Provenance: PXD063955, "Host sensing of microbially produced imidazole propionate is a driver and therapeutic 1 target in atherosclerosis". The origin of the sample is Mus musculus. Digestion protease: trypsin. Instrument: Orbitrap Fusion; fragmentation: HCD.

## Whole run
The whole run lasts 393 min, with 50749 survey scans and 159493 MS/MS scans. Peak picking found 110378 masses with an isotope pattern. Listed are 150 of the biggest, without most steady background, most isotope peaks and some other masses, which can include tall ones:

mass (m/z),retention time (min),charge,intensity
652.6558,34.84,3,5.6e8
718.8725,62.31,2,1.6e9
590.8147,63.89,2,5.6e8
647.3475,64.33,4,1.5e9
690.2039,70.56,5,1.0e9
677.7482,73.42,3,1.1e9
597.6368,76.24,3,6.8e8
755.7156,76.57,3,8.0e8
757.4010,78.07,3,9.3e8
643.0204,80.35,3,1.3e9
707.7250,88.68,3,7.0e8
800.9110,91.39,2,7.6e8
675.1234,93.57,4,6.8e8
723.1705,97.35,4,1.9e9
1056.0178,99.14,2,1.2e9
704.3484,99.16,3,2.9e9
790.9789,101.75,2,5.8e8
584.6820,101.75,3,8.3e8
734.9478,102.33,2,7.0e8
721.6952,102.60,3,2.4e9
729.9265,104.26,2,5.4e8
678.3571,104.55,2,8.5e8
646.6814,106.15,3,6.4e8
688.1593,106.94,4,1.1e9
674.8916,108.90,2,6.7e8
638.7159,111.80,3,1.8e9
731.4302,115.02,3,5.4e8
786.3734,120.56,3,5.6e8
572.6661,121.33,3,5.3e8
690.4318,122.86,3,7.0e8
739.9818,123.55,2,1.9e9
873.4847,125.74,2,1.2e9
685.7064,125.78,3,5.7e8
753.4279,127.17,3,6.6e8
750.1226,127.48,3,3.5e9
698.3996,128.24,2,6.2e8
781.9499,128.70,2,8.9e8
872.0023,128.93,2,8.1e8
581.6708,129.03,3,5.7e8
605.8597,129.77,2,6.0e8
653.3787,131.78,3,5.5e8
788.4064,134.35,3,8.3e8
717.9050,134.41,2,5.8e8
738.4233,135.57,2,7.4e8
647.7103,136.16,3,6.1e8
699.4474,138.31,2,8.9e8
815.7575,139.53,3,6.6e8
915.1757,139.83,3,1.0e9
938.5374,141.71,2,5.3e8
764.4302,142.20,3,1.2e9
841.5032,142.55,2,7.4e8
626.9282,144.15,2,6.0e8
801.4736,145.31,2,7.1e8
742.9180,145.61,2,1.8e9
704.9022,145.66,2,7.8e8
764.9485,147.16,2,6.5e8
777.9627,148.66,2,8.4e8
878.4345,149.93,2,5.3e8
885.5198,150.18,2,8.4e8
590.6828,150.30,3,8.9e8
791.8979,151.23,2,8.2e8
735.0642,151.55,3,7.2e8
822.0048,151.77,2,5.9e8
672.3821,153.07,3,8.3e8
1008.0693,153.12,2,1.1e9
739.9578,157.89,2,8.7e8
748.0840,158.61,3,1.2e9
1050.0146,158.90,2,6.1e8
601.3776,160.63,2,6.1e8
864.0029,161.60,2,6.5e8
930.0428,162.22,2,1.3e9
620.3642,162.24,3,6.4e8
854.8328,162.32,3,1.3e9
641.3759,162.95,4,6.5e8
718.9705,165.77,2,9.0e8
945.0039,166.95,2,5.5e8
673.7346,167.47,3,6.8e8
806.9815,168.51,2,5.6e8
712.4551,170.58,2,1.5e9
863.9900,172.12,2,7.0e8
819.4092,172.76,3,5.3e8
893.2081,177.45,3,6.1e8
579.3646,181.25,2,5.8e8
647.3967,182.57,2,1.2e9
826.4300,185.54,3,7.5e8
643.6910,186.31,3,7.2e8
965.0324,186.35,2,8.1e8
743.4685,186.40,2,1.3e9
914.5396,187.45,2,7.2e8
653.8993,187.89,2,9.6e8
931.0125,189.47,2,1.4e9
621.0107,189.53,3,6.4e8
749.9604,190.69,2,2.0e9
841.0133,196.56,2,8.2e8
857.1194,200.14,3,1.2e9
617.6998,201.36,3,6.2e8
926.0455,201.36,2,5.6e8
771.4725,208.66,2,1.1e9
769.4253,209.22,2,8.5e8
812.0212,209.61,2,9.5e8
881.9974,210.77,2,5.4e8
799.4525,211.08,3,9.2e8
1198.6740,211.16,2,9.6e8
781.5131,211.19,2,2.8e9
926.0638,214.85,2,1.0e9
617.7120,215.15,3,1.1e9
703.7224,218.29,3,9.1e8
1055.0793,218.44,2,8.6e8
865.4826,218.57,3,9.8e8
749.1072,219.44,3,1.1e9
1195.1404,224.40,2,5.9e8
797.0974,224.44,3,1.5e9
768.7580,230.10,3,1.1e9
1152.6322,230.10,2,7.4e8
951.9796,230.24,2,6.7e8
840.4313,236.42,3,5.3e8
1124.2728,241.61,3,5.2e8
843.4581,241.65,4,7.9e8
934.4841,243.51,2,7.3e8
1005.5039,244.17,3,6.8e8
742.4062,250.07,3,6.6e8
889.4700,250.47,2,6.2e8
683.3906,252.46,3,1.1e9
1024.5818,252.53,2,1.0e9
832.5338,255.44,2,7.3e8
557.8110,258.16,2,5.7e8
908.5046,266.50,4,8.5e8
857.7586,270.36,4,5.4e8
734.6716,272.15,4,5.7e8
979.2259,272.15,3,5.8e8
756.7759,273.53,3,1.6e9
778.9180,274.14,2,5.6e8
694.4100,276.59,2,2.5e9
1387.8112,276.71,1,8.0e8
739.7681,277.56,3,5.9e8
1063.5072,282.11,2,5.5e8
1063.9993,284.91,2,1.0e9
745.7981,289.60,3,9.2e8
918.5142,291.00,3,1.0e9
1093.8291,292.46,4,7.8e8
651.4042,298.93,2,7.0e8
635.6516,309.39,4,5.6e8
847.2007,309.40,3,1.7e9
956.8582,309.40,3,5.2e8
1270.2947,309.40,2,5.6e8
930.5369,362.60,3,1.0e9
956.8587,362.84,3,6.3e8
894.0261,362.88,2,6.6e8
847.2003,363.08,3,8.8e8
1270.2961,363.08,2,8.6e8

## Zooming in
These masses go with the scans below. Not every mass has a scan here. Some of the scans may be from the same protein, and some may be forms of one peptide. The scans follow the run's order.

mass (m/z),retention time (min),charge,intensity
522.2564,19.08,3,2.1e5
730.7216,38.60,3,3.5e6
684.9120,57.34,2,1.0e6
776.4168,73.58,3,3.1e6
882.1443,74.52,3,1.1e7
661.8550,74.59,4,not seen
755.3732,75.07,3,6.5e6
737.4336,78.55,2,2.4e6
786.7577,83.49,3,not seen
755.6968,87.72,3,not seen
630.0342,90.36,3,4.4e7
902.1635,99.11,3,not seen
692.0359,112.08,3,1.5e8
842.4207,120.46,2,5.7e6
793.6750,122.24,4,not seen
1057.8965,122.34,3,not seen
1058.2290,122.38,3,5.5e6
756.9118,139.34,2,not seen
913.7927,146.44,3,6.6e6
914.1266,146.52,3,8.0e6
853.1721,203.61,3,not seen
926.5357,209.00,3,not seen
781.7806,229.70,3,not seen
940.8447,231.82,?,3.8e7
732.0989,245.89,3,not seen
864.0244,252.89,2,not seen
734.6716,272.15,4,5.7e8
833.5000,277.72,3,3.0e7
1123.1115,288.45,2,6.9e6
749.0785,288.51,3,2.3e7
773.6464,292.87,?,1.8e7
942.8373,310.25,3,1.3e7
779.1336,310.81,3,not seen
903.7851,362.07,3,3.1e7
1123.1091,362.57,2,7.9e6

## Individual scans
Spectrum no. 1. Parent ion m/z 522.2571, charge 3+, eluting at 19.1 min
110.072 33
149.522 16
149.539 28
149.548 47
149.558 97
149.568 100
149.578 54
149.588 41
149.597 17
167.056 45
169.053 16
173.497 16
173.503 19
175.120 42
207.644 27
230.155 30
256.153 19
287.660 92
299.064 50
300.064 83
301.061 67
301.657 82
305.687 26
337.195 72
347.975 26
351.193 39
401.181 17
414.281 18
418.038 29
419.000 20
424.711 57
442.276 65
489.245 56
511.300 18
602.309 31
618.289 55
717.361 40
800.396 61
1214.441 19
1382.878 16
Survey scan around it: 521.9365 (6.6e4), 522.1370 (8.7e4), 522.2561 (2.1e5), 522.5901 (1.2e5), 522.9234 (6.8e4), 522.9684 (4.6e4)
Ion assignments:
| m/z | ion |
|---|---|
| 175.120 | y1 +R |
| 489.245 | y5 |
| 618.289 | y6 +E |
| 717.361 | y7 +V |
| 442.276 | b1 +[+304.2071]-H |
| 602.309 | b2 +C[+57.0215] |
| 301.657 | b2++ |
| 351.193 | b3++ +V |
| 424.711 | b4++ +M[+15.9949] |
| 401.181 | y4-NH3 |
| 800.396 | y8-CH4SO |
| 414.281 | a1 |
| 110.072 | immonium H |
Candidate: [+304.2071]-HC[+57.0215]VM[+15.9949]VEAAGDR, very strong

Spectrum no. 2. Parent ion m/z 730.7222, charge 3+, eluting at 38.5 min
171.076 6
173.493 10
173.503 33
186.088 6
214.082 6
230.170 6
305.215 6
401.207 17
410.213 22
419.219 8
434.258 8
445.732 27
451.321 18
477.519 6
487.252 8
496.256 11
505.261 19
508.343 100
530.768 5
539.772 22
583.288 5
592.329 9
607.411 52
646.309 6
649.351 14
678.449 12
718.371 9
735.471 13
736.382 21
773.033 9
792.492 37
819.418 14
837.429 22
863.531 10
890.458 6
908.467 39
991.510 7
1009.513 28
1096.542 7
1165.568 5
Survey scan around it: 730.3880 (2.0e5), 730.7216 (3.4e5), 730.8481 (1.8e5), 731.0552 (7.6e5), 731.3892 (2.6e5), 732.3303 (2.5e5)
Ion assignments:
| m/z | ion |
|---|---|
| 451.321 | y1 +K[+304.2071] |
| 508.343 | y2 +G |
| 607.411 | y3 +V |
| 678.449 | y4 +A |
| 735.471 | y5 +G |
| 792.492 | y6 +G |
| 863.531 | y7 +A |
| 434.258 | b1 +[+304.2071]-E |
| 592.329 | b3 +GT |
| 649.351 | b4 +G |
| 736.382 | b5 +S |
| 837.429 | b6 +T |
| 908.467 | b7 +A |
| 1009.513 | b8 +T |
| 1096.542 | b9 +S |
| 718.371 | b5-H2O |
| 819.418 | b6-H2O |
| 890.458 | b7-H2O |
| 991.510 | b8-H2O |
| 1165.568 | b10-H2O |
| 186.088 | int(AGG) |
| 305.215 | tag ion |
Candidate: [+304.2071]-EGTGSTATSSGSAGGAVGK[+304.2071], very strong

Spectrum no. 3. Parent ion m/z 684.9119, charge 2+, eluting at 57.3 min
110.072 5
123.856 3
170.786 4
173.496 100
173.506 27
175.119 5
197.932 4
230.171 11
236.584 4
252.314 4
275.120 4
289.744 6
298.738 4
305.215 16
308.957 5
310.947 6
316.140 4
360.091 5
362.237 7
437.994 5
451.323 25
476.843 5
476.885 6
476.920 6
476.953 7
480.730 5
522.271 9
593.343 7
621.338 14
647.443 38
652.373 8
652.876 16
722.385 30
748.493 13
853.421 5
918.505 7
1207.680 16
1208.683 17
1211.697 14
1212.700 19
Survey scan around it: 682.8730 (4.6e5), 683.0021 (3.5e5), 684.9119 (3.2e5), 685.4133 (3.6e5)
Ion assignments:
| m/z | ion |
|---|---|
| 451.323 | y1 +K[+304.2071] |
| 647.443 | y3 +PV |
| 748.493 | y4 +T |
| 362.237 | b1 +[+304.2071]-G |
| 522.271 | b2 +C[+57.0215] |
| 621.338 | b3 +V |
| 722.385 | b4 +T |
| 918.505 | b6 +PV |
| 593.343 | a3 |
| 305.215 | tag ion |
Candidate: [+304.2071]-GC[+57.0215]VTPVK[+304.2071], very strong

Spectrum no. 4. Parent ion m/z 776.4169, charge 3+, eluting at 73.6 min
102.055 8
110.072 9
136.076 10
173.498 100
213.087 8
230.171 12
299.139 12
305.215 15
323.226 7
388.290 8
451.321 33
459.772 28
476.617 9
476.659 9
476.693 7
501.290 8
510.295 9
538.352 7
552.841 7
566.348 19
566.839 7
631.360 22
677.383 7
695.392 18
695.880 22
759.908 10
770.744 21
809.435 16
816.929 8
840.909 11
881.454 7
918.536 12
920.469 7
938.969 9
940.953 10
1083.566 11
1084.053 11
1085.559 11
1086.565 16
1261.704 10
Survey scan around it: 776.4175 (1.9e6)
Ion assignments:
| m/z | ion |
|---|---|
| 451.321 | y1 +K[+304.2071] |
| 566.348 | y2 +D |
| 695.392 | y3 +E |
| 809.435 | y4 +N |
| 918.536 | b5 |
| 459.772 | b5++ |
| 510.295 | b6++ +T |
| 566.839 | b7++ +L |
| 1261.704 | b8 +E |
| 631.360 | b8++ |
| 695.880 | b9++ +E |
| 759.908 | b10++ +Q |
| 816.929 | b11++ +N |
| 881.454 | b12++ +E |
| 938.969 | b13++ +D |
| 677.383 | y3-H2O |
| 920.469 | y5-NH3 |
| 501.290 | b6-H2O++ |
| 770.744 | precursor-NH3+++ |
| 102.055 | immonium E |
| 305.215 | tag ion |
Candidate: [+304.2071]-RTIQDTLEEQNEDK[+304.2071], very strong

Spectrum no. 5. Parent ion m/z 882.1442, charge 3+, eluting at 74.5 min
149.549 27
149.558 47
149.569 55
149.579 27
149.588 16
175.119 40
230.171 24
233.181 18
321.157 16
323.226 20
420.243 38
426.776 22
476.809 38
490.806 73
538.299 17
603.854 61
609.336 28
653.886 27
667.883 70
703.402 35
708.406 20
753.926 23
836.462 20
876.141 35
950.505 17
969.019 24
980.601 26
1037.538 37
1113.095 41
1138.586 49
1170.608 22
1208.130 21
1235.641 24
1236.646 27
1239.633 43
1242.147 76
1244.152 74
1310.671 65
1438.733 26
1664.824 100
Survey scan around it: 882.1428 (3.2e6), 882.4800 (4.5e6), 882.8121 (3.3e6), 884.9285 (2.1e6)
Ion assignments:
| m/z | ion |
|---|---|
| 175.119 | y1 +R |
| 538.299 | y4 +SLY |
| 609.336 | y5 +A |
| 708.406 | y6 +V |
| 836.462 | y7 +Q |
| 950.505 | y8 +N |
| 1037.538 | y9 +S |
| 1138.586 | y10 +T |
| 1239.633 | y11 +T |
| 1310.671 | y12 +A |
| 1438.733 | y13 +Q |
| 1664.824 | y15 +PE |
| 1113.095 | y17++ +K[+304.2071]Q |
| 420.243 | b1 +[+304.2071]-D |
| 426.776 | b2++ +K[+304.2071] |
| 980.601 | b3 +Q |
| 490.806 | b3++ |
| 603.854 | b5++ +PE |
| 667.883 | b6++ +Q |
| 703.402 | b7++ +A |
| 753.926 | b8++ +T |
| 969.019 | b12++ |
| 321.157 | y2-NH3 |
| 876.141 | precursor-H2O+++ |
Candidate: [+304.2071]-DK[+304.2071]QPEQATTSNQVASLYR, very strong

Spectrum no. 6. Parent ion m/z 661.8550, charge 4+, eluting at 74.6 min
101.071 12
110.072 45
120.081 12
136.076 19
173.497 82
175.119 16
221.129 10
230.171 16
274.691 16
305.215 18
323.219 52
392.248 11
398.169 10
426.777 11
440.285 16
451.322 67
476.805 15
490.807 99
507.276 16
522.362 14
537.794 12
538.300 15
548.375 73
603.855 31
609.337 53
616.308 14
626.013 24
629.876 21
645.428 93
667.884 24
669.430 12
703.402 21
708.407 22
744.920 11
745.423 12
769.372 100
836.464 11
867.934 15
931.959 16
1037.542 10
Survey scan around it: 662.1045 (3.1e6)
Same neutral mass as scan 5, at another charge and at about the same time. The peaks in common include scan 5's b6++, b7++, y1, y4, y5, y6, y7 and y9.
Ion assignments:
| m/z | ion |
|---|---|
| 175.119 | y1 +R |
| 538.300 | y4 +SLY |
| 609.337 | y5 +A |
| 708.407 | y6 +V |
| 836.464 | y7 +Q |
| 1037.542 | y9 +SN |
| 426.777 | b2++ +[+304.2071]-DK[+304.2071] |
| 490.807 | b3++ +Q |
| 603.855 | b5++ +PE |
| 667.884 | b6++ +Q |
| 703.402 | b7++ +A |
| 744.920 | b8-H2O++ |
| 392.248 | a1 |
| 101.071 | immonium Q |
| 136.076 | immonium Y |
| 305.215 | tag ion |
| 745.423 | b8-H2O++ M+1 |
Candidate: [+304.2071]-DK[+304.2071]QPEQATTSNQVASLYR, strong

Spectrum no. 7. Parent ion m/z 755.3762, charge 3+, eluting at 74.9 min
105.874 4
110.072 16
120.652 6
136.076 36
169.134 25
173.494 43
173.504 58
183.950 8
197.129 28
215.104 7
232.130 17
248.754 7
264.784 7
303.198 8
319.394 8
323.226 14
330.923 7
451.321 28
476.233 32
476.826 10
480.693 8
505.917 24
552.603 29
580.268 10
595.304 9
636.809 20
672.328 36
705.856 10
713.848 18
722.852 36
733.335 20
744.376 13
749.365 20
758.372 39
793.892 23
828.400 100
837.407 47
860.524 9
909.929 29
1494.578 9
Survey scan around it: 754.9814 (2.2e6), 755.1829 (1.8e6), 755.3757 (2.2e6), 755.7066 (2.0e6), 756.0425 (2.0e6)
Ion assignments:
| m/z | ion |
|---|---|
| 232.130 | y2 +VN |
| 580.268 | b7++ |
| 636.809 | b8++ +L |
| 672.328 | b9++ +A |
| 722.852 | b10++ +T |
| 758.372 | b11++ +A |
| 793.892 | b12++ +A |
| 837.407 | b13++ +S |
| 215.104 | y2-NH3 |
| 713.848 | b10-H2O++ |
| 828.400 | b13-H2O++ |
| 909.929 | b14-H2O++ |
| 169.134 | int(PV-CO) |
| 197.129 | int(PV) |
| 110.072 | immonium H |
| 136.076 | immonium Y |
Candidate: [+304.2071]-DRDNHC[+57.0215]GLATAASYPVVN, strong

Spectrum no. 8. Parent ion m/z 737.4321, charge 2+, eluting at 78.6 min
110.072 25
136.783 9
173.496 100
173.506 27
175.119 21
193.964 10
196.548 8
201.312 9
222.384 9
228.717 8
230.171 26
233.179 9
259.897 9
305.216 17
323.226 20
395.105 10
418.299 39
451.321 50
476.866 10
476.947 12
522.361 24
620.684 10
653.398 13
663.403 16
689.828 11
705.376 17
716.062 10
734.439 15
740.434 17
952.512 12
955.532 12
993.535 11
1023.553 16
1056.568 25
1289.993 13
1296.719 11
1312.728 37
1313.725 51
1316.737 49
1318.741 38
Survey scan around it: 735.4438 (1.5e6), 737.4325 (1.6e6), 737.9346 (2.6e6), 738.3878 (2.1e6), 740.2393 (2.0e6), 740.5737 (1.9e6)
Ion assignments:
| m/z | ion |
|---|---|
| 451.321 | y1 +K[+304.2071] |
| 522.361 | y2 +A |
| 653.398 | y3 +M |
| 740.434 | y4 +S |
| 955.532 | y7 +GSA |
| 1056.568 | y8 +T |
| 418.299 | b1 +[+304.2071]-L |
| 663.403 | b4 +TGS |
| 734.439 | b5 +A |
| 952.512 | b7 +SM |
| 1023.553 | b8 +A |
| 305.216 | tag ion |
Candidate: [+304.2071]-LTGSASMAK[+304.2071], very strong

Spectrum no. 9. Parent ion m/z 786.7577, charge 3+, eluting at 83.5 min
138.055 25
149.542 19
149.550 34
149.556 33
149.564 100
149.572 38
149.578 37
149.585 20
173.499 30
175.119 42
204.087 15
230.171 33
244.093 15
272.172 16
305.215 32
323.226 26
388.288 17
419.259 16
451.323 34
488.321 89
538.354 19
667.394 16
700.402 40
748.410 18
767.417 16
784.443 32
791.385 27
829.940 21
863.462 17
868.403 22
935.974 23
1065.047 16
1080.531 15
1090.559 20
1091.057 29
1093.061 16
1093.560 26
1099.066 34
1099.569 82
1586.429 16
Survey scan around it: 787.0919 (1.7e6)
Ion assignments:
| m/z | ion |
|---|---|
| 175.119 | y1 +R |
| 488.321 | y4 +IIS |
| 700.402 | y6 +PD |
| 863.462 | y7 +Y |
| 784.443 | y11++ |
| 419.259 | b1 +[+304.2071]-N |
| 791.385 | b4 +QED |
| 748.410 | b8++ |
| 829.940 | b9++ +Y |
| 935.974 | b11++ +PD |
| 305.215 | tag ion |
Candidate: [+304.2071]-NQEDNTGK[+304.2071]YPDIISR, strong

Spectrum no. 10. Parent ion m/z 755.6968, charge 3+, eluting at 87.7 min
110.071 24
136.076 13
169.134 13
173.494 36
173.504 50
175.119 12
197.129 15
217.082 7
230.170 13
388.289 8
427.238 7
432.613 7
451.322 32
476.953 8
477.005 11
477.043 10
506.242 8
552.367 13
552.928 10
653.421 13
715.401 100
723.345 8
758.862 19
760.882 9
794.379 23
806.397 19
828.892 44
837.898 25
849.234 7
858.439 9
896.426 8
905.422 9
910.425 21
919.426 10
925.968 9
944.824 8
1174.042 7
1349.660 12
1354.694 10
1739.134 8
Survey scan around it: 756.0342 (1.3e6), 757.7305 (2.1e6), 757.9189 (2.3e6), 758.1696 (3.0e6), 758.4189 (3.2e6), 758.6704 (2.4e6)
Relative to scan 7, this peptide measures about 0.96 Da heavier. Moved by the same mass, divided by the ion's charge: that scan's b10++ to 723.345, b11++ to 758.862, b12++ to 794.379, b13++ to 837.898.
Ion assignments:
| m/z | ion |
|---|---|
| 806.397 | b4 |
| 723.345 | b10++ |
| 758.862 | b11++ +A |
| 794.379 | b12++ +A |
| 837.898 | b13++ +S |
| 919.426 | b14++ +Y |
| 828.892 | b13-H2O++ |
| 910.425 | b14-H2O++ |
| 110.071 | immonium H |
| 136.076 | immonium Y |
Candidate: [+304.2071]-DRDN[+0.9840]HC[+57.0215]GLATAASYPVVN, weak

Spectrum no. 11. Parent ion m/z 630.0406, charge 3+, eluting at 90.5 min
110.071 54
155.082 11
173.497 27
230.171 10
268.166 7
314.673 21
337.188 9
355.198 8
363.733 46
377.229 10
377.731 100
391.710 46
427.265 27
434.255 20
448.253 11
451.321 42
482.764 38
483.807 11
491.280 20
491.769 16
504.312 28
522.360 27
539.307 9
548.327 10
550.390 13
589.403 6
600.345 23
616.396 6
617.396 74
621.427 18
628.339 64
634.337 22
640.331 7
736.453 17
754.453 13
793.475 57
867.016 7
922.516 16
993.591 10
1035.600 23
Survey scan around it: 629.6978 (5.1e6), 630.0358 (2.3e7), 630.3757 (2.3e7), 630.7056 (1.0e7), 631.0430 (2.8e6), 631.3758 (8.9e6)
Ion assignments:
| m/z | ion |
|---|---|
| 451.321 | y1 +K[+304.2071] |
| 550.390 | y2 +V |
| 736.453 | y4 +GE |
| 793.475 | y5 +G |
| 922.516 | y6 +E |
| 1035.600 | y7 +L |
| 504.312 | b2 +[+304.2071]-AQ |
| 617.396 | b3 +I |
| 754.453 | b4 +H |
| 377.731 | b4++ |
| 427.265 | b5++ +V |
| 483.807 | b6++ +L |
| 548.327 | b7++ +E |
| 589.403 | a3 |
| 110.071 | immonium H |
Candidate: [+304.2071]-AQIHVLEGGEVK[+304.2071], very strong

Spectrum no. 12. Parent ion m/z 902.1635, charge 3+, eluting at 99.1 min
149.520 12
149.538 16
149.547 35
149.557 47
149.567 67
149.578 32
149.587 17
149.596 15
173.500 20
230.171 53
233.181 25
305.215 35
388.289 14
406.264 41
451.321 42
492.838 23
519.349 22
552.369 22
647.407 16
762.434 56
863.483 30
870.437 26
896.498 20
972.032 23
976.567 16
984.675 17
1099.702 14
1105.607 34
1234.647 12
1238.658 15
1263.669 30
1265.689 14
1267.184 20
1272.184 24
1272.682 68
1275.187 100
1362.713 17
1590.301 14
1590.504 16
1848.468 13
Ion assignments:
| m/z | ion |
|---|---|
| 451.321 | y1 +K[+304.2071] |
| 552.369 | y2 +T |
| 984.675 | y3 +K[+304.2071] |
| 492.838 | y3++ |
| 1099.702 | y4 +D |
| 972.032 | y11++ |
| 406.264 | b1 +[+304.2071]-T |
| 519.349 | b2 +I |
| 647.407 | b3 +Q |
| 762.434 | b4 +D |
| 863.483 | b5 +T |
| 976.567 | b6 +L |
| 1105.607 | b7 +E |
| 1234.647 | b8 +E |
| 1362.713 | b9 +Q |
| 896.498 | precursor-NH3+++ |
| 305.215 | tag ion |
Candidate: [+304.2071]-TIQDTLEEQNEDK[+304.2071]TK[+304.2071], very strong

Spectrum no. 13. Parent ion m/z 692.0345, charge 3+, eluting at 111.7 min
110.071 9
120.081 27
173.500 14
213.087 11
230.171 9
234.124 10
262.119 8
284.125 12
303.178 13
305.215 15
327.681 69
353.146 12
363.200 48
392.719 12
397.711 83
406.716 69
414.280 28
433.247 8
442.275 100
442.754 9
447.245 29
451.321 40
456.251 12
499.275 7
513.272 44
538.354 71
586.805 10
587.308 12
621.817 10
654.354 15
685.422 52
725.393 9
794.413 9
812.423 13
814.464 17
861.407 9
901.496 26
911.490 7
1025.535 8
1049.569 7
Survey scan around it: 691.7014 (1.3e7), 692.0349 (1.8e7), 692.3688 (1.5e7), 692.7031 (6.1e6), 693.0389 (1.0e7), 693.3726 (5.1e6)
Ion assignments: no assignments
Candidate: not identified
Some peaks fit a peptide that may have been co-isolated: [+304.2071]-HPDASVNFSEFSK[+304.2071] (3+), giving y1 451.321, y2 538.354, b3 654.354, y3 685.422, b4 725.393, b5 812.423, y4 814.464, y5 901.496, b6 911.490, b7 1025.535

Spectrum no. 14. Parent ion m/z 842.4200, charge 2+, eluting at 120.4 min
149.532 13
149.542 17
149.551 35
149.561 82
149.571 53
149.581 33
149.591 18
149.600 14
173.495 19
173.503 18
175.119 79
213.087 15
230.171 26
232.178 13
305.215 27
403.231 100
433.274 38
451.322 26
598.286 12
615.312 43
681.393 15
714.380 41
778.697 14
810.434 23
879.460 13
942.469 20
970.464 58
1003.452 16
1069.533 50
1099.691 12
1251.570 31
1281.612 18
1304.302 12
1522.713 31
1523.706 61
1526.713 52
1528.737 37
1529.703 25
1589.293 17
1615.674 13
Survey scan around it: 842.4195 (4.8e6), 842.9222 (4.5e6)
Ion assignments:
| m/z | ion |
|---|---|
| 175.119 | y1 +R |
| 403.231 | y3 +LD |
| 615.312 | y5 +PD |
| 714.380 | y6 +V |
| 1003.452 | y8 +C[+57.0215]E |
| 1251.570 | y10 +TF |
| 433.274 | b1 +[+304.2071]-Q |
| 681.393 | b3 +TF |
| 970.464 | b5 +C[+57.0215]E |
| 1069.533 | b6 +V |
| 1281.612 | b8 +PD |
| 598.286 | y5-NH3 |
| 942.469 | a5 |
| 213.087 | int(PD) |
| 305.215 | tag ion |
Candidate: [+304.2071]-QTFC[+57.0215]EVPDLDR, very strong

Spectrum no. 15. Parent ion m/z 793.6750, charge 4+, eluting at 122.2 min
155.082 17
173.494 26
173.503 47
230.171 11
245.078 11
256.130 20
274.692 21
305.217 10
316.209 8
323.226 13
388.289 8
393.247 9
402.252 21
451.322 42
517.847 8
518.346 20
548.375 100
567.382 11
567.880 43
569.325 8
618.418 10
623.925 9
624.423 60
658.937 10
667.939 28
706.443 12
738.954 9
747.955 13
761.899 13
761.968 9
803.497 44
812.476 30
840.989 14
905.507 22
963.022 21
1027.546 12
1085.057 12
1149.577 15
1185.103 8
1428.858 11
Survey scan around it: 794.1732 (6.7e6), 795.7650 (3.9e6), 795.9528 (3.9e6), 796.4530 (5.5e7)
Ion assignments:
| m/z | ion |
|---|---|
| 451.322 | y1 +K[+304.2071] |
| 548.375 | y2 +P |
| 274.692 | y2++ |
| 706.443 | y4 +GT |
| 803.497 | y5 +P |
| 402.252 | y5++ |
| 518.346 | b4++ |
| 567.880 | b5++ +V |
| 624.423 | b6++ +L |
| 667.939 | b7++ +S |
| 747.955 | b8++ +C[+57.0215] |
| 812.476 | b9++ +E |
| 840.989 | b10++ +G |
| 905.507 | b11++ +E |
| 963.022 | b12++ +D |
| 1027.546 | b13++ +E |
| 1085.057 | b14++ +D |
| 1149.577 | b15++ +E |
| 1185.103 | b16++ +A |
| 316.209 | y3-H2O++ |
| 393.247 | y5-H2O++ |
| 658.937 | b7-H2O++ |
| 738.954 | b8-H2O++ |
| 155.082 | int(PG) |
| 245.078 | int(ED) |
| 256.130 | int(PGT) |
| 305.217 | tag ion |
Candidate: [+304.2071]-K[+304.2071]VAQVLSC[+57.0215]EGEDEDEAPGTPK[+304.2071], very strong

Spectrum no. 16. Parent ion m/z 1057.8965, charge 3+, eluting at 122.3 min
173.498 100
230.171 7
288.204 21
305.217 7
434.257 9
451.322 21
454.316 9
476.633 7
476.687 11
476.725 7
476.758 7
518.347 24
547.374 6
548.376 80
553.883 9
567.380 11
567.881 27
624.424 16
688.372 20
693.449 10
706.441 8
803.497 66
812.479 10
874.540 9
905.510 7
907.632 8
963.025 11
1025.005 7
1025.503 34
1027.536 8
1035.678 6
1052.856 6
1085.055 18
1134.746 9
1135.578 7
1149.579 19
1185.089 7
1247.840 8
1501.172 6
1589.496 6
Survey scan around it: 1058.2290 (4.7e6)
The same neutral mass as scan 15, at another charge and at about the same time. The peaks in common include scan 15's b13++, b14++, b15++, b16++, y1, y2, y4 and y5.
Ion assignments:
| m/z | ion |
|---|---|
| 451.322 | y1 +K[+304.2071] |
| 548.376 | y2 +P |
| 706.441 | y4 +GT |
| 803.497 | y5 +P |
| 874.540 | y6 +A |
| 907.632 | b3 +[+304.2071]-K[+304.2071]VA |
| 454.316 | b3++ |
| 1035.678 | b4 +Q |
| 518.347 | b4++ |
| 1134.746 | b5 +V |
| 567.881 | b5++ |
| 1247.840 | b6 +L |
| 624.424 | b6++ |
| 812.479 | b9++ +SC[+57.0215]E |
| 905.510 | b11++ +GE |
| 963.025 | b12++ +D |
| 1027.536 | b13++ +E |
| 1085.055 | b14++ +D |
| 1149.579 | b15++ +E |
| 1185.089 | b16++ +A |
| 305.217 | tag ion |
Candidate: [+304.2071]-K[+304.2071]VAQVLSC[+57.0215]EGEDEDEAPGTPK[+304.2071], very strong

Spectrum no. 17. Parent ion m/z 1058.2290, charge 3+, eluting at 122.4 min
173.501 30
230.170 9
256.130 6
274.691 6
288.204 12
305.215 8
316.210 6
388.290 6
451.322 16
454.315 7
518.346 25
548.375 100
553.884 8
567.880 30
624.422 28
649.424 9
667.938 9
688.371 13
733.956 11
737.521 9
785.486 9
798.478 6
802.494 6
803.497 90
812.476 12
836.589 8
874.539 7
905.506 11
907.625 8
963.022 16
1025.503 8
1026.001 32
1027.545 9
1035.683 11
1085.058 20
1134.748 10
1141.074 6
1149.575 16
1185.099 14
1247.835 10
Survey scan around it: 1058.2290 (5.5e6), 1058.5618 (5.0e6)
Ion assignments:
| m/z | ion |
|---|---|
| 451.322 | y1 +K[+304.2071] |
| 548.375 | y2 +P |
| 274.691 | y2++ |
| 649.424 | y3 +T |
| 803.497 | y5 +PG |
| 874.539 | y6 +A |
| 737.521 | b1 +[+304.2071]-K[+304.2071] |
| 836.589 | b2 +V |
| 907.625 | b3 +A |
| 454.315 | b3++ |
| 1035.683 | b4 +Q |
| 518.346 | b4++ |
| 1134.748 | b5 +V |
| 567.880 | b5++ |
| 1247.835 | b6 +L |
| 624.422 | b6++ |
| 667.938 | b7++ +S |
| 812.476 | b9++ +C[+57.0215]E |
| 905.506 | b11++ +GE |
| 963.022 | b12++ +D |
| 1027.545 | b13++ +E |
| 1085.058 | b14++ +D |
| 1149.575 | b15++ +E |
| 1185.099 | b16++ +A |
| 316.210 | y3-H2O++ |
| 785.486 | y5-H2O |
| 1141.074 | b15-NH3++ |
| 256.130 | int(PGT) |
| 305.215 | tag ion |
Candidate: [+304.2071]-K[+304.2071]VAQVLSC[+57.0215]EGEDEDEAPGTPK[+304.2071] selected as M+1, very strong

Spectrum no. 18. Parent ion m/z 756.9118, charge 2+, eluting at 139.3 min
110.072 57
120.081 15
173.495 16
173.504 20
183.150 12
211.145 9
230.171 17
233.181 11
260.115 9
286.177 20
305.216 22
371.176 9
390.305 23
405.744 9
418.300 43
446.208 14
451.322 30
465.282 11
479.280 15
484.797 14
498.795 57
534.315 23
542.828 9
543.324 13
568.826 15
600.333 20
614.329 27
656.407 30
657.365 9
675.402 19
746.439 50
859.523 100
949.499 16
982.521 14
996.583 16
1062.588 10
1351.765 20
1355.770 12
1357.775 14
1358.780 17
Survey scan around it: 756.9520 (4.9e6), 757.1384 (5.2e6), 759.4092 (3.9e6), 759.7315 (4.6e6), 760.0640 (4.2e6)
Ion assignments:
| m/z | ion |
|---|---|
| 286.177 | y3 +PLG |
| 446.208 | y4 +C[+57.0215] |
| 418.300 | b1 +[+304.2071]-I |
| 675.402 | b3 +QE |
| 746.439 | b4 +A |
| 859.523 | b5 +L |
| 996.583 | b6 +H |
| 498.795 | b6++ |
| 534.315 | b7++ +A |
| 614.329 | b8++ +C[+57.0215] |
| 390.305 | a1 |
| 183.150 | int(PL-CO) |
| 211.145 | int(PL) |
| 371.176 | int(C[+57.0215]PL) |
| 110.072 | immonium H |
| 305.216 | tag ion |
Candidate: [+304.2071]-IQEALHAC[+57.0215]PLG, very strong

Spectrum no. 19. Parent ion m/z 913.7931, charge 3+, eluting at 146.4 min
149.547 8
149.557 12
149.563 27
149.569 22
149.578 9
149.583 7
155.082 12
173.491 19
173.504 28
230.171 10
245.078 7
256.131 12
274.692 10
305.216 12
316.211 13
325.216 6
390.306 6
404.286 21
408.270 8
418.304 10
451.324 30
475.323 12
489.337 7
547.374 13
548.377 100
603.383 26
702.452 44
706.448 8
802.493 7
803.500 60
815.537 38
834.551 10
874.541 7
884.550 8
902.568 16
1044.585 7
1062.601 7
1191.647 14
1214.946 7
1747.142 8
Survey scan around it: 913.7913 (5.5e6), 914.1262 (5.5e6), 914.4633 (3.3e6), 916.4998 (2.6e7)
Relative to scan 16, the neutral mass is about 432.31 Da lighter. The peaks in common include scan 16's y1, y2, y4, y5 and y6. Moved by the same mass: that scan's b3 to 475.323 (b2 here), b5 to 702.452 (b4 here), b6 to 815.537 (b5 here).
Ion assignments:
| m/z | ion |
|---|---|
| 451.324 | y1 +K[+304.2071] |
| 548.377 | y2 +P |
| 274.692 | y2++ |
| 325.216 | y3++ +T |
| 706.448 | y4 +G |
| 803.500 | y5 +P |
| 874.541 | y6 +A |
| 404.286 | b1 +[+304.2071]-V |
| 475.323 | b2 +A |
| 603.383 | b3 +Q |
| 702.452 | b4 +V |
| 815.537 | b5 +L |
| 902.568 | b6 +S |
| 1062.601 | b7 +C[+57.0215] |
| 1191.647 | b8 +E |
| 316.211 | y3-H2O++ |
| 1044.585 | b7-H2O |
| 155.082 | int(PG) |
| 245.078 | int(ED) |
| 256.131 | int(PGT) |
| 305.216 | tag ion |
Candidate: [+304.2071]-VAQVLSC[+57.0215]EGEDEDEAPGTPK[+304.2071], very strong

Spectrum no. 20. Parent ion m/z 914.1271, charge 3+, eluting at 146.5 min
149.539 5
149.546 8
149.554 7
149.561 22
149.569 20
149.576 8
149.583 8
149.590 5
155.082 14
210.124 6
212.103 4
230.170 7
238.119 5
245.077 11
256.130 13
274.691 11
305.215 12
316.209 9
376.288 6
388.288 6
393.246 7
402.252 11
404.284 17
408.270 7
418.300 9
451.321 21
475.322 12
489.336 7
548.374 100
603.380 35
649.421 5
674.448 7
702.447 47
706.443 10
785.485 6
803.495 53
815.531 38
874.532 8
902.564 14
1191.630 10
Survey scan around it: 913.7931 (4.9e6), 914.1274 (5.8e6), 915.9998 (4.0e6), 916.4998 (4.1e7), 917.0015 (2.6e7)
Ion assignments:
| m/z | ion |
|---|---|
| 451.321 | y1 +K[+304.2071] |
| 548.374 | y2 +P |
| 274.691 | y2++ |
| 649.421 | y3 +T |
| 706.443 | y4 +G |
| 803.495 | y5 +P |
| 402.252 | y5++ |
| 874.532 | y6 +A |
| 404.284 | b1 +[+304.2071]-V |
| 475.322 | b2 +A |
| 603.380 | b3 +Q |
| 702.447 | b4 +V |
| 815.531 | b5 +L |
| 902.564 | b6 +S |
| 1191.630 | b8 +C[+57.0215]E |
| 316.209 | y3-H2O++ |
| 785.485 | y5-H2O |
| 393.246 | y5-H2O++ |
| 376.288 | a1 |
| 674.448 | a4 |
| 155.082 | int(PG) |
| 238.119 | int(PGT-H2O) |
| 245.077 | int(ED) |
| 256.130 | int(PGT) |
| 305.215 | tag ion |
Candidate: [+304.2071]-VAQVLSC[+57.0215]EGEDEDEAPGTPK[+304.2071] selected as M+1, very strong

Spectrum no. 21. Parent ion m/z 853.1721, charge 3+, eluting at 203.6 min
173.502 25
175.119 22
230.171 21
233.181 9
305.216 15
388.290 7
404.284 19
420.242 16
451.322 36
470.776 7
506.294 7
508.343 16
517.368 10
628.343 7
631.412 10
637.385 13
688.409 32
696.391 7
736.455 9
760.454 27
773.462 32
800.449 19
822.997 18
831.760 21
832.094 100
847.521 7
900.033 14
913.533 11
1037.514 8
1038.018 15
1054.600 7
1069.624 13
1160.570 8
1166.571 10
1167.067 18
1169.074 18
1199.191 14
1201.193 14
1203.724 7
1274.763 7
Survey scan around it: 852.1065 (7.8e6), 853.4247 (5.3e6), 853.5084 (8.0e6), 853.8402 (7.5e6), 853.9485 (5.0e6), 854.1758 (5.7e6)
Ion assignments:
| m/z | ion |
|---|---|
| 451.322 | y1 +K[+304.2071] |
| 508.343 | y2 +G |
| 637.385 | y3 +E |
| 800.449 | y4 +Y |
| 913.533 | y5 +L |
| 1069.624 | y7 +GV |
| 420.242 | b1 +[+304.2071]-D |
| 688.409 | b7++ |
| 773.462 | b9++ +IG |
| 822.997 | b10++ +V |
| 305.216 | tag ion |
Candidate: [+304.2071]-DK[+304.2071]PPLTDIGVLYEGK[+304.2071], very strong

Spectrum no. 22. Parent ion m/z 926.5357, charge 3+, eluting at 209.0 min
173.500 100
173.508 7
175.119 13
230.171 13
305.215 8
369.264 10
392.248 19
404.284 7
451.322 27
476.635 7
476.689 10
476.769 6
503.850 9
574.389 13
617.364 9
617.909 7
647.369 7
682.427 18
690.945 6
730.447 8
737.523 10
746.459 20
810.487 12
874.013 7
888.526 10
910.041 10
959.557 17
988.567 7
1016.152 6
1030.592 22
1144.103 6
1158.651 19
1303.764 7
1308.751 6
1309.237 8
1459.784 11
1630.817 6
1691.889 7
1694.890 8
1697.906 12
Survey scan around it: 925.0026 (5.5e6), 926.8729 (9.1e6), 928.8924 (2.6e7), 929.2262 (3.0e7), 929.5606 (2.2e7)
Ion assignments:
| m/z | ion |
|---|---|
| 175.119 | y1 +R |
| 617.364 | y5 |
| 730.447 | y6 +L |
| 888.526 | y8 +SA |
| 959.557 | y9 +A |
| 1030.592 | y10 +A |
| 1158.651 | y11 +Q |
| 737.523 | b1 +[+304.2071]-K[+304.2071] |
| 369.264 | b1++ |
| 574.389 | b5++ |
| 617.909 | b6++ +S |
| 682.427 | b7++ +E |
| 746.459 | b8++ +Q |
| 810.487 | b9++ +Q |
| 910.041 | b11++ +QA |
| 305.215 | tag ion |
Candidate: [+304.2071]-K[+304.2071]PSLLSEQQQAASALVETIR, very strong

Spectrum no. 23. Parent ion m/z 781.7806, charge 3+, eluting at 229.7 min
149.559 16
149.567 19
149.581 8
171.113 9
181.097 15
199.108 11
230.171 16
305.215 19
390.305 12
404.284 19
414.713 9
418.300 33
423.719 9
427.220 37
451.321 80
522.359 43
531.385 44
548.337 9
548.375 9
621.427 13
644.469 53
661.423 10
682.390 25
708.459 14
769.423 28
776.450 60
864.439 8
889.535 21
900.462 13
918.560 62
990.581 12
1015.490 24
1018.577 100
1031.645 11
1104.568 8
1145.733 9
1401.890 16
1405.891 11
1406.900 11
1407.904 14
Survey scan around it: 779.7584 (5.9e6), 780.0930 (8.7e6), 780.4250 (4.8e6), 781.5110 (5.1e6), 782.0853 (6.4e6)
Ion assignments:
| m/z | ion |
|---|---|
| 451.321 | y1 +K[+304.2071] |
| 621.427 | y3 +GL |
| 708.459 | y4 +S |
| 864.439 | b6 |
| 1104.568 | b9-NH3 |
| 548.337 | a3 |
| 305.215 | tag ion |
Candidate: [+304.2071]-SSPNSSLGSVVNSLSGLK[+304.2071] selected as M+2, weak

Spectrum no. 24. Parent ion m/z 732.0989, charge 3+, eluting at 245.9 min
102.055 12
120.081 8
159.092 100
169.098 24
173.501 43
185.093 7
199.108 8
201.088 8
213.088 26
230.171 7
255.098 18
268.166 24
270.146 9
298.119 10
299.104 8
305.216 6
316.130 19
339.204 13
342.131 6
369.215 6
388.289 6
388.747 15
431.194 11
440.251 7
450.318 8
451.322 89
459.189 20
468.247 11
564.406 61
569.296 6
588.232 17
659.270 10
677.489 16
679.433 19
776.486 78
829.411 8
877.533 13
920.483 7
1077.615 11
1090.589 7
Ion assignments:
| m/z | ion |
|---|---|
| 451.322 | y1 +K[+304.2071] |
| 564.406 | y2 +L |
| 677.489 | y3 +L |
| 268.166 | b3 +LGP |
| 920.483 | b9 |
| 1090.589 | b11 +LG |
| 102.055 | immonium E |
| 305.216 | tag ion |
Candidate: LGPPQQGLELGVGDGVLLK[+304.2071], strong

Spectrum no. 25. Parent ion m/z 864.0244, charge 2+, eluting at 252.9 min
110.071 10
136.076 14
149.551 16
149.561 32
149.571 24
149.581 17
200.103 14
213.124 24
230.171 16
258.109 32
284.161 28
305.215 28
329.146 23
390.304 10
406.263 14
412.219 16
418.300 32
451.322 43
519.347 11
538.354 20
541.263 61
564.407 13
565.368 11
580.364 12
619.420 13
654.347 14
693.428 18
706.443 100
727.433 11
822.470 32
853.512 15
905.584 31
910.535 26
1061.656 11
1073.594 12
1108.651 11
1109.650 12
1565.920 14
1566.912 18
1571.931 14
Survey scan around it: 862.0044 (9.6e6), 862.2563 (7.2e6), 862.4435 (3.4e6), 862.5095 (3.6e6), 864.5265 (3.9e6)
Ion assignments:
| m/z | ion |
|---|---|
| 451.322 | y1 +K[+304.2071] |
| 564.407 | y2 +L |
| 905.584 | y5 +PLM |
| 418.300 | b1 +[+304.2071]-L |
| 565.368 | b2 +F |
| 693.428 | b3 +Q |
| 822.470 | b4 +E |
| 390.304 | a1 |
| 305.215 | tag ion |
Candidate: [+304.2071]-LFQEPLMLK[+304.2071], very strong

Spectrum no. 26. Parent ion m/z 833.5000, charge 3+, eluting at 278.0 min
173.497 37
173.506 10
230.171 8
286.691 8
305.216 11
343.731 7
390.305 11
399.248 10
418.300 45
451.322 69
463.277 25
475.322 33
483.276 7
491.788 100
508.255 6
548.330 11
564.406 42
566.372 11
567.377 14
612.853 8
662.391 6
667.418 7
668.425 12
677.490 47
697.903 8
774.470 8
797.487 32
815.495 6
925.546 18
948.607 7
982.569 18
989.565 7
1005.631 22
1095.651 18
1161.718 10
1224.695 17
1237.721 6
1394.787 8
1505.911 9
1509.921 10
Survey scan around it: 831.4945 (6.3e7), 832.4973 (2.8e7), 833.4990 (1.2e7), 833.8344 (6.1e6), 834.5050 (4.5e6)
Compared with scan 24, this peptide measures about 304.20 Da heavier. The peaks in common include scan 24's y1, y2 and y3. Moved by the same mass: scan 24's b9 to 1224.695.
Ion assignments:
| m/z | ion |
|---|---|
| 451.322 | y1 +K[+304.2071] |
| 564.406 | y2 +L |
| 677.490 | y3 +L |
| 948.607 | y6 +DGV |
| 1005.631 | y7 +G |
| 1161.718 | y9 +GV |
| 418.300 | b1 +[+304.2071]-L |
| 475.322 | b2 +G |
| 797.487 | b5 +PPQ |
| 925.546 | b6 +Q |
| 982.569 | b7 +G |
| 1095.651 | b8 +L |
| 1224.695 | b9 +E |
| 390.305 | a1 |
| 508.255 | int(PPQQG) |
| 305.216 | tag ion |
Candidate: [+304.2071]-LGPPQQGLELGVGDGVLLK[+304.2071], very strong

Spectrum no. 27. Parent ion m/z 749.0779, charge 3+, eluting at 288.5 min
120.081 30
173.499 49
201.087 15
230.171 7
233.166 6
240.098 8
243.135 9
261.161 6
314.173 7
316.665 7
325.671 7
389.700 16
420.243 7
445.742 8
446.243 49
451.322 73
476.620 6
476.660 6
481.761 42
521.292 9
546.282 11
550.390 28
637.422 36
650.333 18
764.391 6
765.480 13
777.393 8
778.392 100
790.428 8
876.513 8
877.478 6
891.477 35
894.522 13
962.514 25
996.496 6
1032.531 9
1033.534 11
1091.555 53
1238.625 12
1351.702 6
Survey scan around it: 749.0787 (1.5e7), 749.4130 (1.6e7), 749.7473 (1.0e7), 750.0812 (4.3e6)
Ion assignments:
| m/z | ion |
|---|---|
| 451.322 | y1 +K[+304.2071] |
| 550.390 | y2 +V |
| 637.422 | y3 +S |
| 765.480 | y4 +Q |
| 894.522 | y5 +E |
| 420.243 | b1 +[+304.2071]-D |
| 521.292 | b2 +T |
| 650.333 | b3 +E |
| 778.392 | b4 +Q |
| 891.477 | b5 +I |
| 962.514 | b6 +A |
| 1091.555 | b7 +E |
| 1238.625 | b8 +F |
| 1351.702 | b9 +L |
| 876.513 | y5-H2O |
| 201.087 | int(AE) |
| 233.166 | int(FL-CO) |
| 243.135 | int(LE) |
| 261.161 | int(FL) |
| 314.173 | int(IAE) |
| 120.081 | immonium F |
Candidate: [+304.2071]-DTEQIAEFLEQSVK[+304.2071], very strong

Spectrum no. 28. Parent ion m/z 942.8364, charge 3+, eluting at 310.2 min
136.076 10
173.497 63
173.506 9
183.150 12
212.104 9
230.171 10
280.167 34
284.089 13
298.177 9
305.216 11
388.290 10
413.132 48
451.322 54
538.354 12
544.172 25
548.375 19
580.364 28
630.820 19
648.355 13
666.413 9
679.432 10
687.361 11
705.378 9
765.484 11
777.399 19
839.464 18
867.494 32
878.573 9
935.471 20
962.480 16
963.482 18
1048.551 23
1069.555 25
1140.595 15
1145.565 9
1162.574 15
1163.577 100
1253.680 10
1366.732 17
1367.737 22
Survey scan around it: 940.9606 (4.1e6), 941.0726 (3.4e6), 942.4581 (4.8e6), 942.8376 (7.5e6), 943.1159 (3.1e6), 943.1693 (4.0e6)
Ion assignments:
| m/z | ion |
|---|---|
| 451.322 | y1 +K[+304.2071] |
| 580.364 | y2 +E |
| 679.432 | y3 +V |
| 839.464 | y4 +C[+57.0215] |
| 1069.555 | y6 +TE |
| 1140.595 | y7 +A |
| 1253.680 | y8 +L |
| 648.355 | b3 +[+304.2071]-EDV |
| 777.399 | b4 +E |
| 935.471 | b6 +TG |
| 1048.551 | b7 +L |
| 1163.577 | b8 +D |
| 1145.565 | b8-H2O |
| 280.167 | int(PLS-H2O) |
| 298.177 | int(PLS) |
| 305.216 | tag ion |
Candidate: [+304.2071]-EDVETGLDPLSLLATEC[+57.0215]VEK[+304.2071], very strong

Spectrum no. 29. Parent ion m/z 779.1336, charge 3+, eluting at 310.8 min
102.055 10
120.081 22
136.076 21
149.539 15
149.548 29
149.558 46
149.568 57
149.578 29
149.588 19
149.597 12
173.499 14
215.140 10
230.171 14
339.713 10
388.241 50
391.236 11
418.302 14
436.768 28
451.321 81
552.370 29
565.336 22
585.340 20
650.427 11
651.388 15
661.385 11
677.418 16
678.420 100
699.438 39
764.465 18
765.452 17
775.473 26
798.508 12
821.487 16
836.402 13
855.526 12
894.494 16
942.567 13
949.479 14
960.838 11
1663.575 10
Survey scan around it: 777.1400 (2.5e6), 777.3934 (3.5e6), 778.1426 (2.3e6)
Ion assignments:
| m/z | ion |
|---|---|
| 451.321 | y1 +K[+304.2071] |
| 552.370 | y2 +T |
| 699.438 | y3 +F |
| 798.508 | y4 +V |
| 855.526 | y5 +G |
| 942.567 | y6 +S |
| 418.302 | b1 +[+304.2071]-L |
| 565.336 | b2 +M[+15.9949] |
| 678.420 | b3 +L |
| 775.473 | b4 +P |
| 650.427 | a3 |
| 215.140 | int(LT) |
| 120.081 | immonium F |
Candidate: [+304.2071]-LM[+15.9949]LPPPPLTISGVFTK[+304.2071], very strong

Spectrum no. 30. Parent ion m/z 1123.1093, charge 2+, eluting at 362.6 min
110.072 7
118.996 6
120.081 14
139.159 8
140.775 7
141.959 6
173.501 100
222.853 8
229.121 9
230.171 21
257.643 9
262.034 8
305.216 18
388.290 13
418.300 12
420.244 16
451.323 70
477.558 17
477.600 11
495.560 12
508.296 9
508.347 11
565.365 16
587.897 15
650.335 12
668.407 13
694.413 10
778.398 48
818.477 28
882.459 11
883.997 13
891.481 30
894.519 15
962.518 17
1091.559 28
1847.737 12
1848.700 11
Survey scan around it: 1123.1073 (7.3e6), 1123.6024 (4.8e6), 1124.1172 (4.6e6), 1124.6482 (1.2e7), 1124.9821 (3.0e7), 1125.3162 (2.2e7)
Same neutral mass as scan 27, at another charge, but 74 min later. Recurring here: that scan's b1, b3, b4, b5, b6, b7, y1 and y5.
Ion assignments:
| m/z | ion |
|---|---|
| 451.323 | y1 +K[+304.2071] |
| 894.519 | y5 |
| 420.244 | b1 +[+304.2071]-D |
| 650.335 | b3 +TE |
| 778.398 | b4 +Q |
| 891.481 | b5 +I |
| 962.518 | b6 +A |
| 1091.559 | b7 +E |
| 120.081 | immonium F |
| 305.216 | tag ion |
Candidate: [+304.2071]-DTEQIAEFLEQSVK[+304.2071], very strong

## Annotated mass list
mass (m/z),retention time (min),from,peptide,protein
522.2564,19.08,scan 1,[+304.2071]-HC[+57.0215]VM[+15.9949]VEAAGDR,Ric8a
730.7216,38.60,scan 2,[+304.2071]-EGTGSTATSSGSAGGAVGK[+304.2071],Eif3h
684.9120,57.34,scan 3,[+304.2071]-GC[+57.0215]VTPVK[+304.2071],Ctsl (or a close relative)
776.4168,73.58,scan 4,[+304.2071]-RTIQDTLEEQNEDK[+304.2071],Lig1
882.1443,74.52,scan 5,[+304.2071]-DK[+304.2071]QPEQATTSNQVASLYR,Lig1
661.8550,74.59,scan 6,[+304.2071]-DK[+304.2071]QPEQATTSNQVASLYR,Lig1
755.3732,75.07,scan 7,[+304.2071]-DRDNHC[+57.0215]GLATAASYPVVN,Ctsl
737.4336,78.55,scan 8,[+304.2071]-LTGSASMAK[+304.2071],Lig1
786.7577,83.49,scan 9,[+304.2071]-NQEDNTGK[+304.2071]YPDIISR,Lig1
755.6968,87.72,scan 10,[+304.2071]-DRDN[+0.9840]HC[+57.0215]GLATAASYPVVN (uncertain),"Ctsl, if the peptide is right"
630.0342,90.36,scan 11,[+304.2071]-AQIHVLEGGEVK[+304.2071],Lig1
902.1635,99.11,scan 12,[+304.2071]-TIQDTLEEQNEDK[+304.2071]TK[+304.2071],Lig1
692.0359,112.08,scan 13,unknown,-
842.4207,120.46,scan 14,[+304.2071]-QTFC[+57.0215]EVPDLDR,Lig1
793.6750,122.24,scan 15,[+304.2071]-K[+304.2071]VAQVLSC[+57.0215]EGEDEDEAPGTPK[+304.2071],Lig1
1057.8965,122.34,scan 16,[+304.2071]-K[+304.2071]VAQVLSC[+57.0215]EGEDEDEAPGTPK[+304.2071],Lig1
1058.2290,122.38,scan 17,[+304.2071]-K[+304.2071]VAQVLSC[+57.0215]EGEDEDEAPGTPK[+304.2071] selected as M+1,Lig1
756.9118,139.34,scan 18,[+304.2071]-IQEALHAC[+57.0215]PLG,Rassf1
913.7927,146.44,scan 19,[+304.2071]-VAQVLSC[+57.0215]EGEDEDEAPGTPK[+304.2071],Lig1
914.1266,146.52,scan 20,[+304.2071]-VAQVLSC[+57.0215]EGEDEDEAPGTPK[+304.2071] selected as M+1,Lig1
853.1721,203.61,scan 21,[+304.2071]-DK[+304.2071]PPLTDIGVLYEGK[+304.2071],Dennd4c
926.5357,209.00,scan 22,[+304.2071]-K[+304.2071]PSLLSEQQQAASALVETIR,Dennd4c
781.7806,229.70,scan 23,[+304.2071]-SSPNSSLGSVVNSLSGLK[+304.2071] selected as M+2 (uncertain),"Dennd4c, if the peptide is right"
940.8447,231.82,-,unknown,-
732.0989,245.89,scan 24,LGPPQQGLELGVGDGVLLK[+304.2071],Lig1
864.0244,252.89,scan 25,[+304.2071]-LFQEPLMLK[+304.2071],Ctsl
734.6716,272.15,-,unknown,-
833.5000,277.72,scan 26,[+304.2071]-LGPPQQGLELGVGDGVLLK[+304.2071],Lig1
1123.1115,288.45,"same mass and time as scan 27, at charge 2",[+304.2071]-DTEQIAEFLEQSVK[+304.2071],Lig1
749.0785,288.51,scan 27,[+304.2071]-DTEQIAEFLEQSVK[+304.2071],Lig1
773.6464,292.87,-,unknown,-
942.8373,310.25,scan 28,[+304.2071]-EDVETGLDPLSLLATEC[+57.0215]VEK[+304.2071],Dennd4c
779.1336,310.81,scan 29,[+304.2071]-LM[+15.9949]LPPPPLTISGVFTK[+304.2071],Lig1
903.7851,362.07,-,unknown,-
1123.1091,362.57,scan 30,[+304.2071]-DTEQIAEFLEQSVK[+304.2071],Lig1

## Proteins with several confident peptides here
- Scans 3, 7 and 25: 3 peptides of Procathepsin L (Ctsl, P06797). These scans cover residues 105-113, 124-130 and 317-334 of its 334 residues. 1 of the peptides could also come from a close relative. Scan 10 may belong here too.
- Scans 4, 5, 6, 8, 9, 11, 12, 14, 15, 16, 17, 19, 20, 24, 26, 27, 29 and 30: 12 peptides of DNA ligase 1 (Lig1, P37913). These scans cover residues 59-79, 131-146, 336-354, 390-405, 412-420, 503-513, 572-583, 588-602, 701-714 and 879-896 of its 916 residues.
- Scans 21, 22 and 28: 3 peptides of DENN domain-containing protein 4C (Dennd4c, A6H8H2). These scans cover residues 94-108, 1192-1211 and 1794-1813 of its 1906 residues. Scan 23 may belong here too.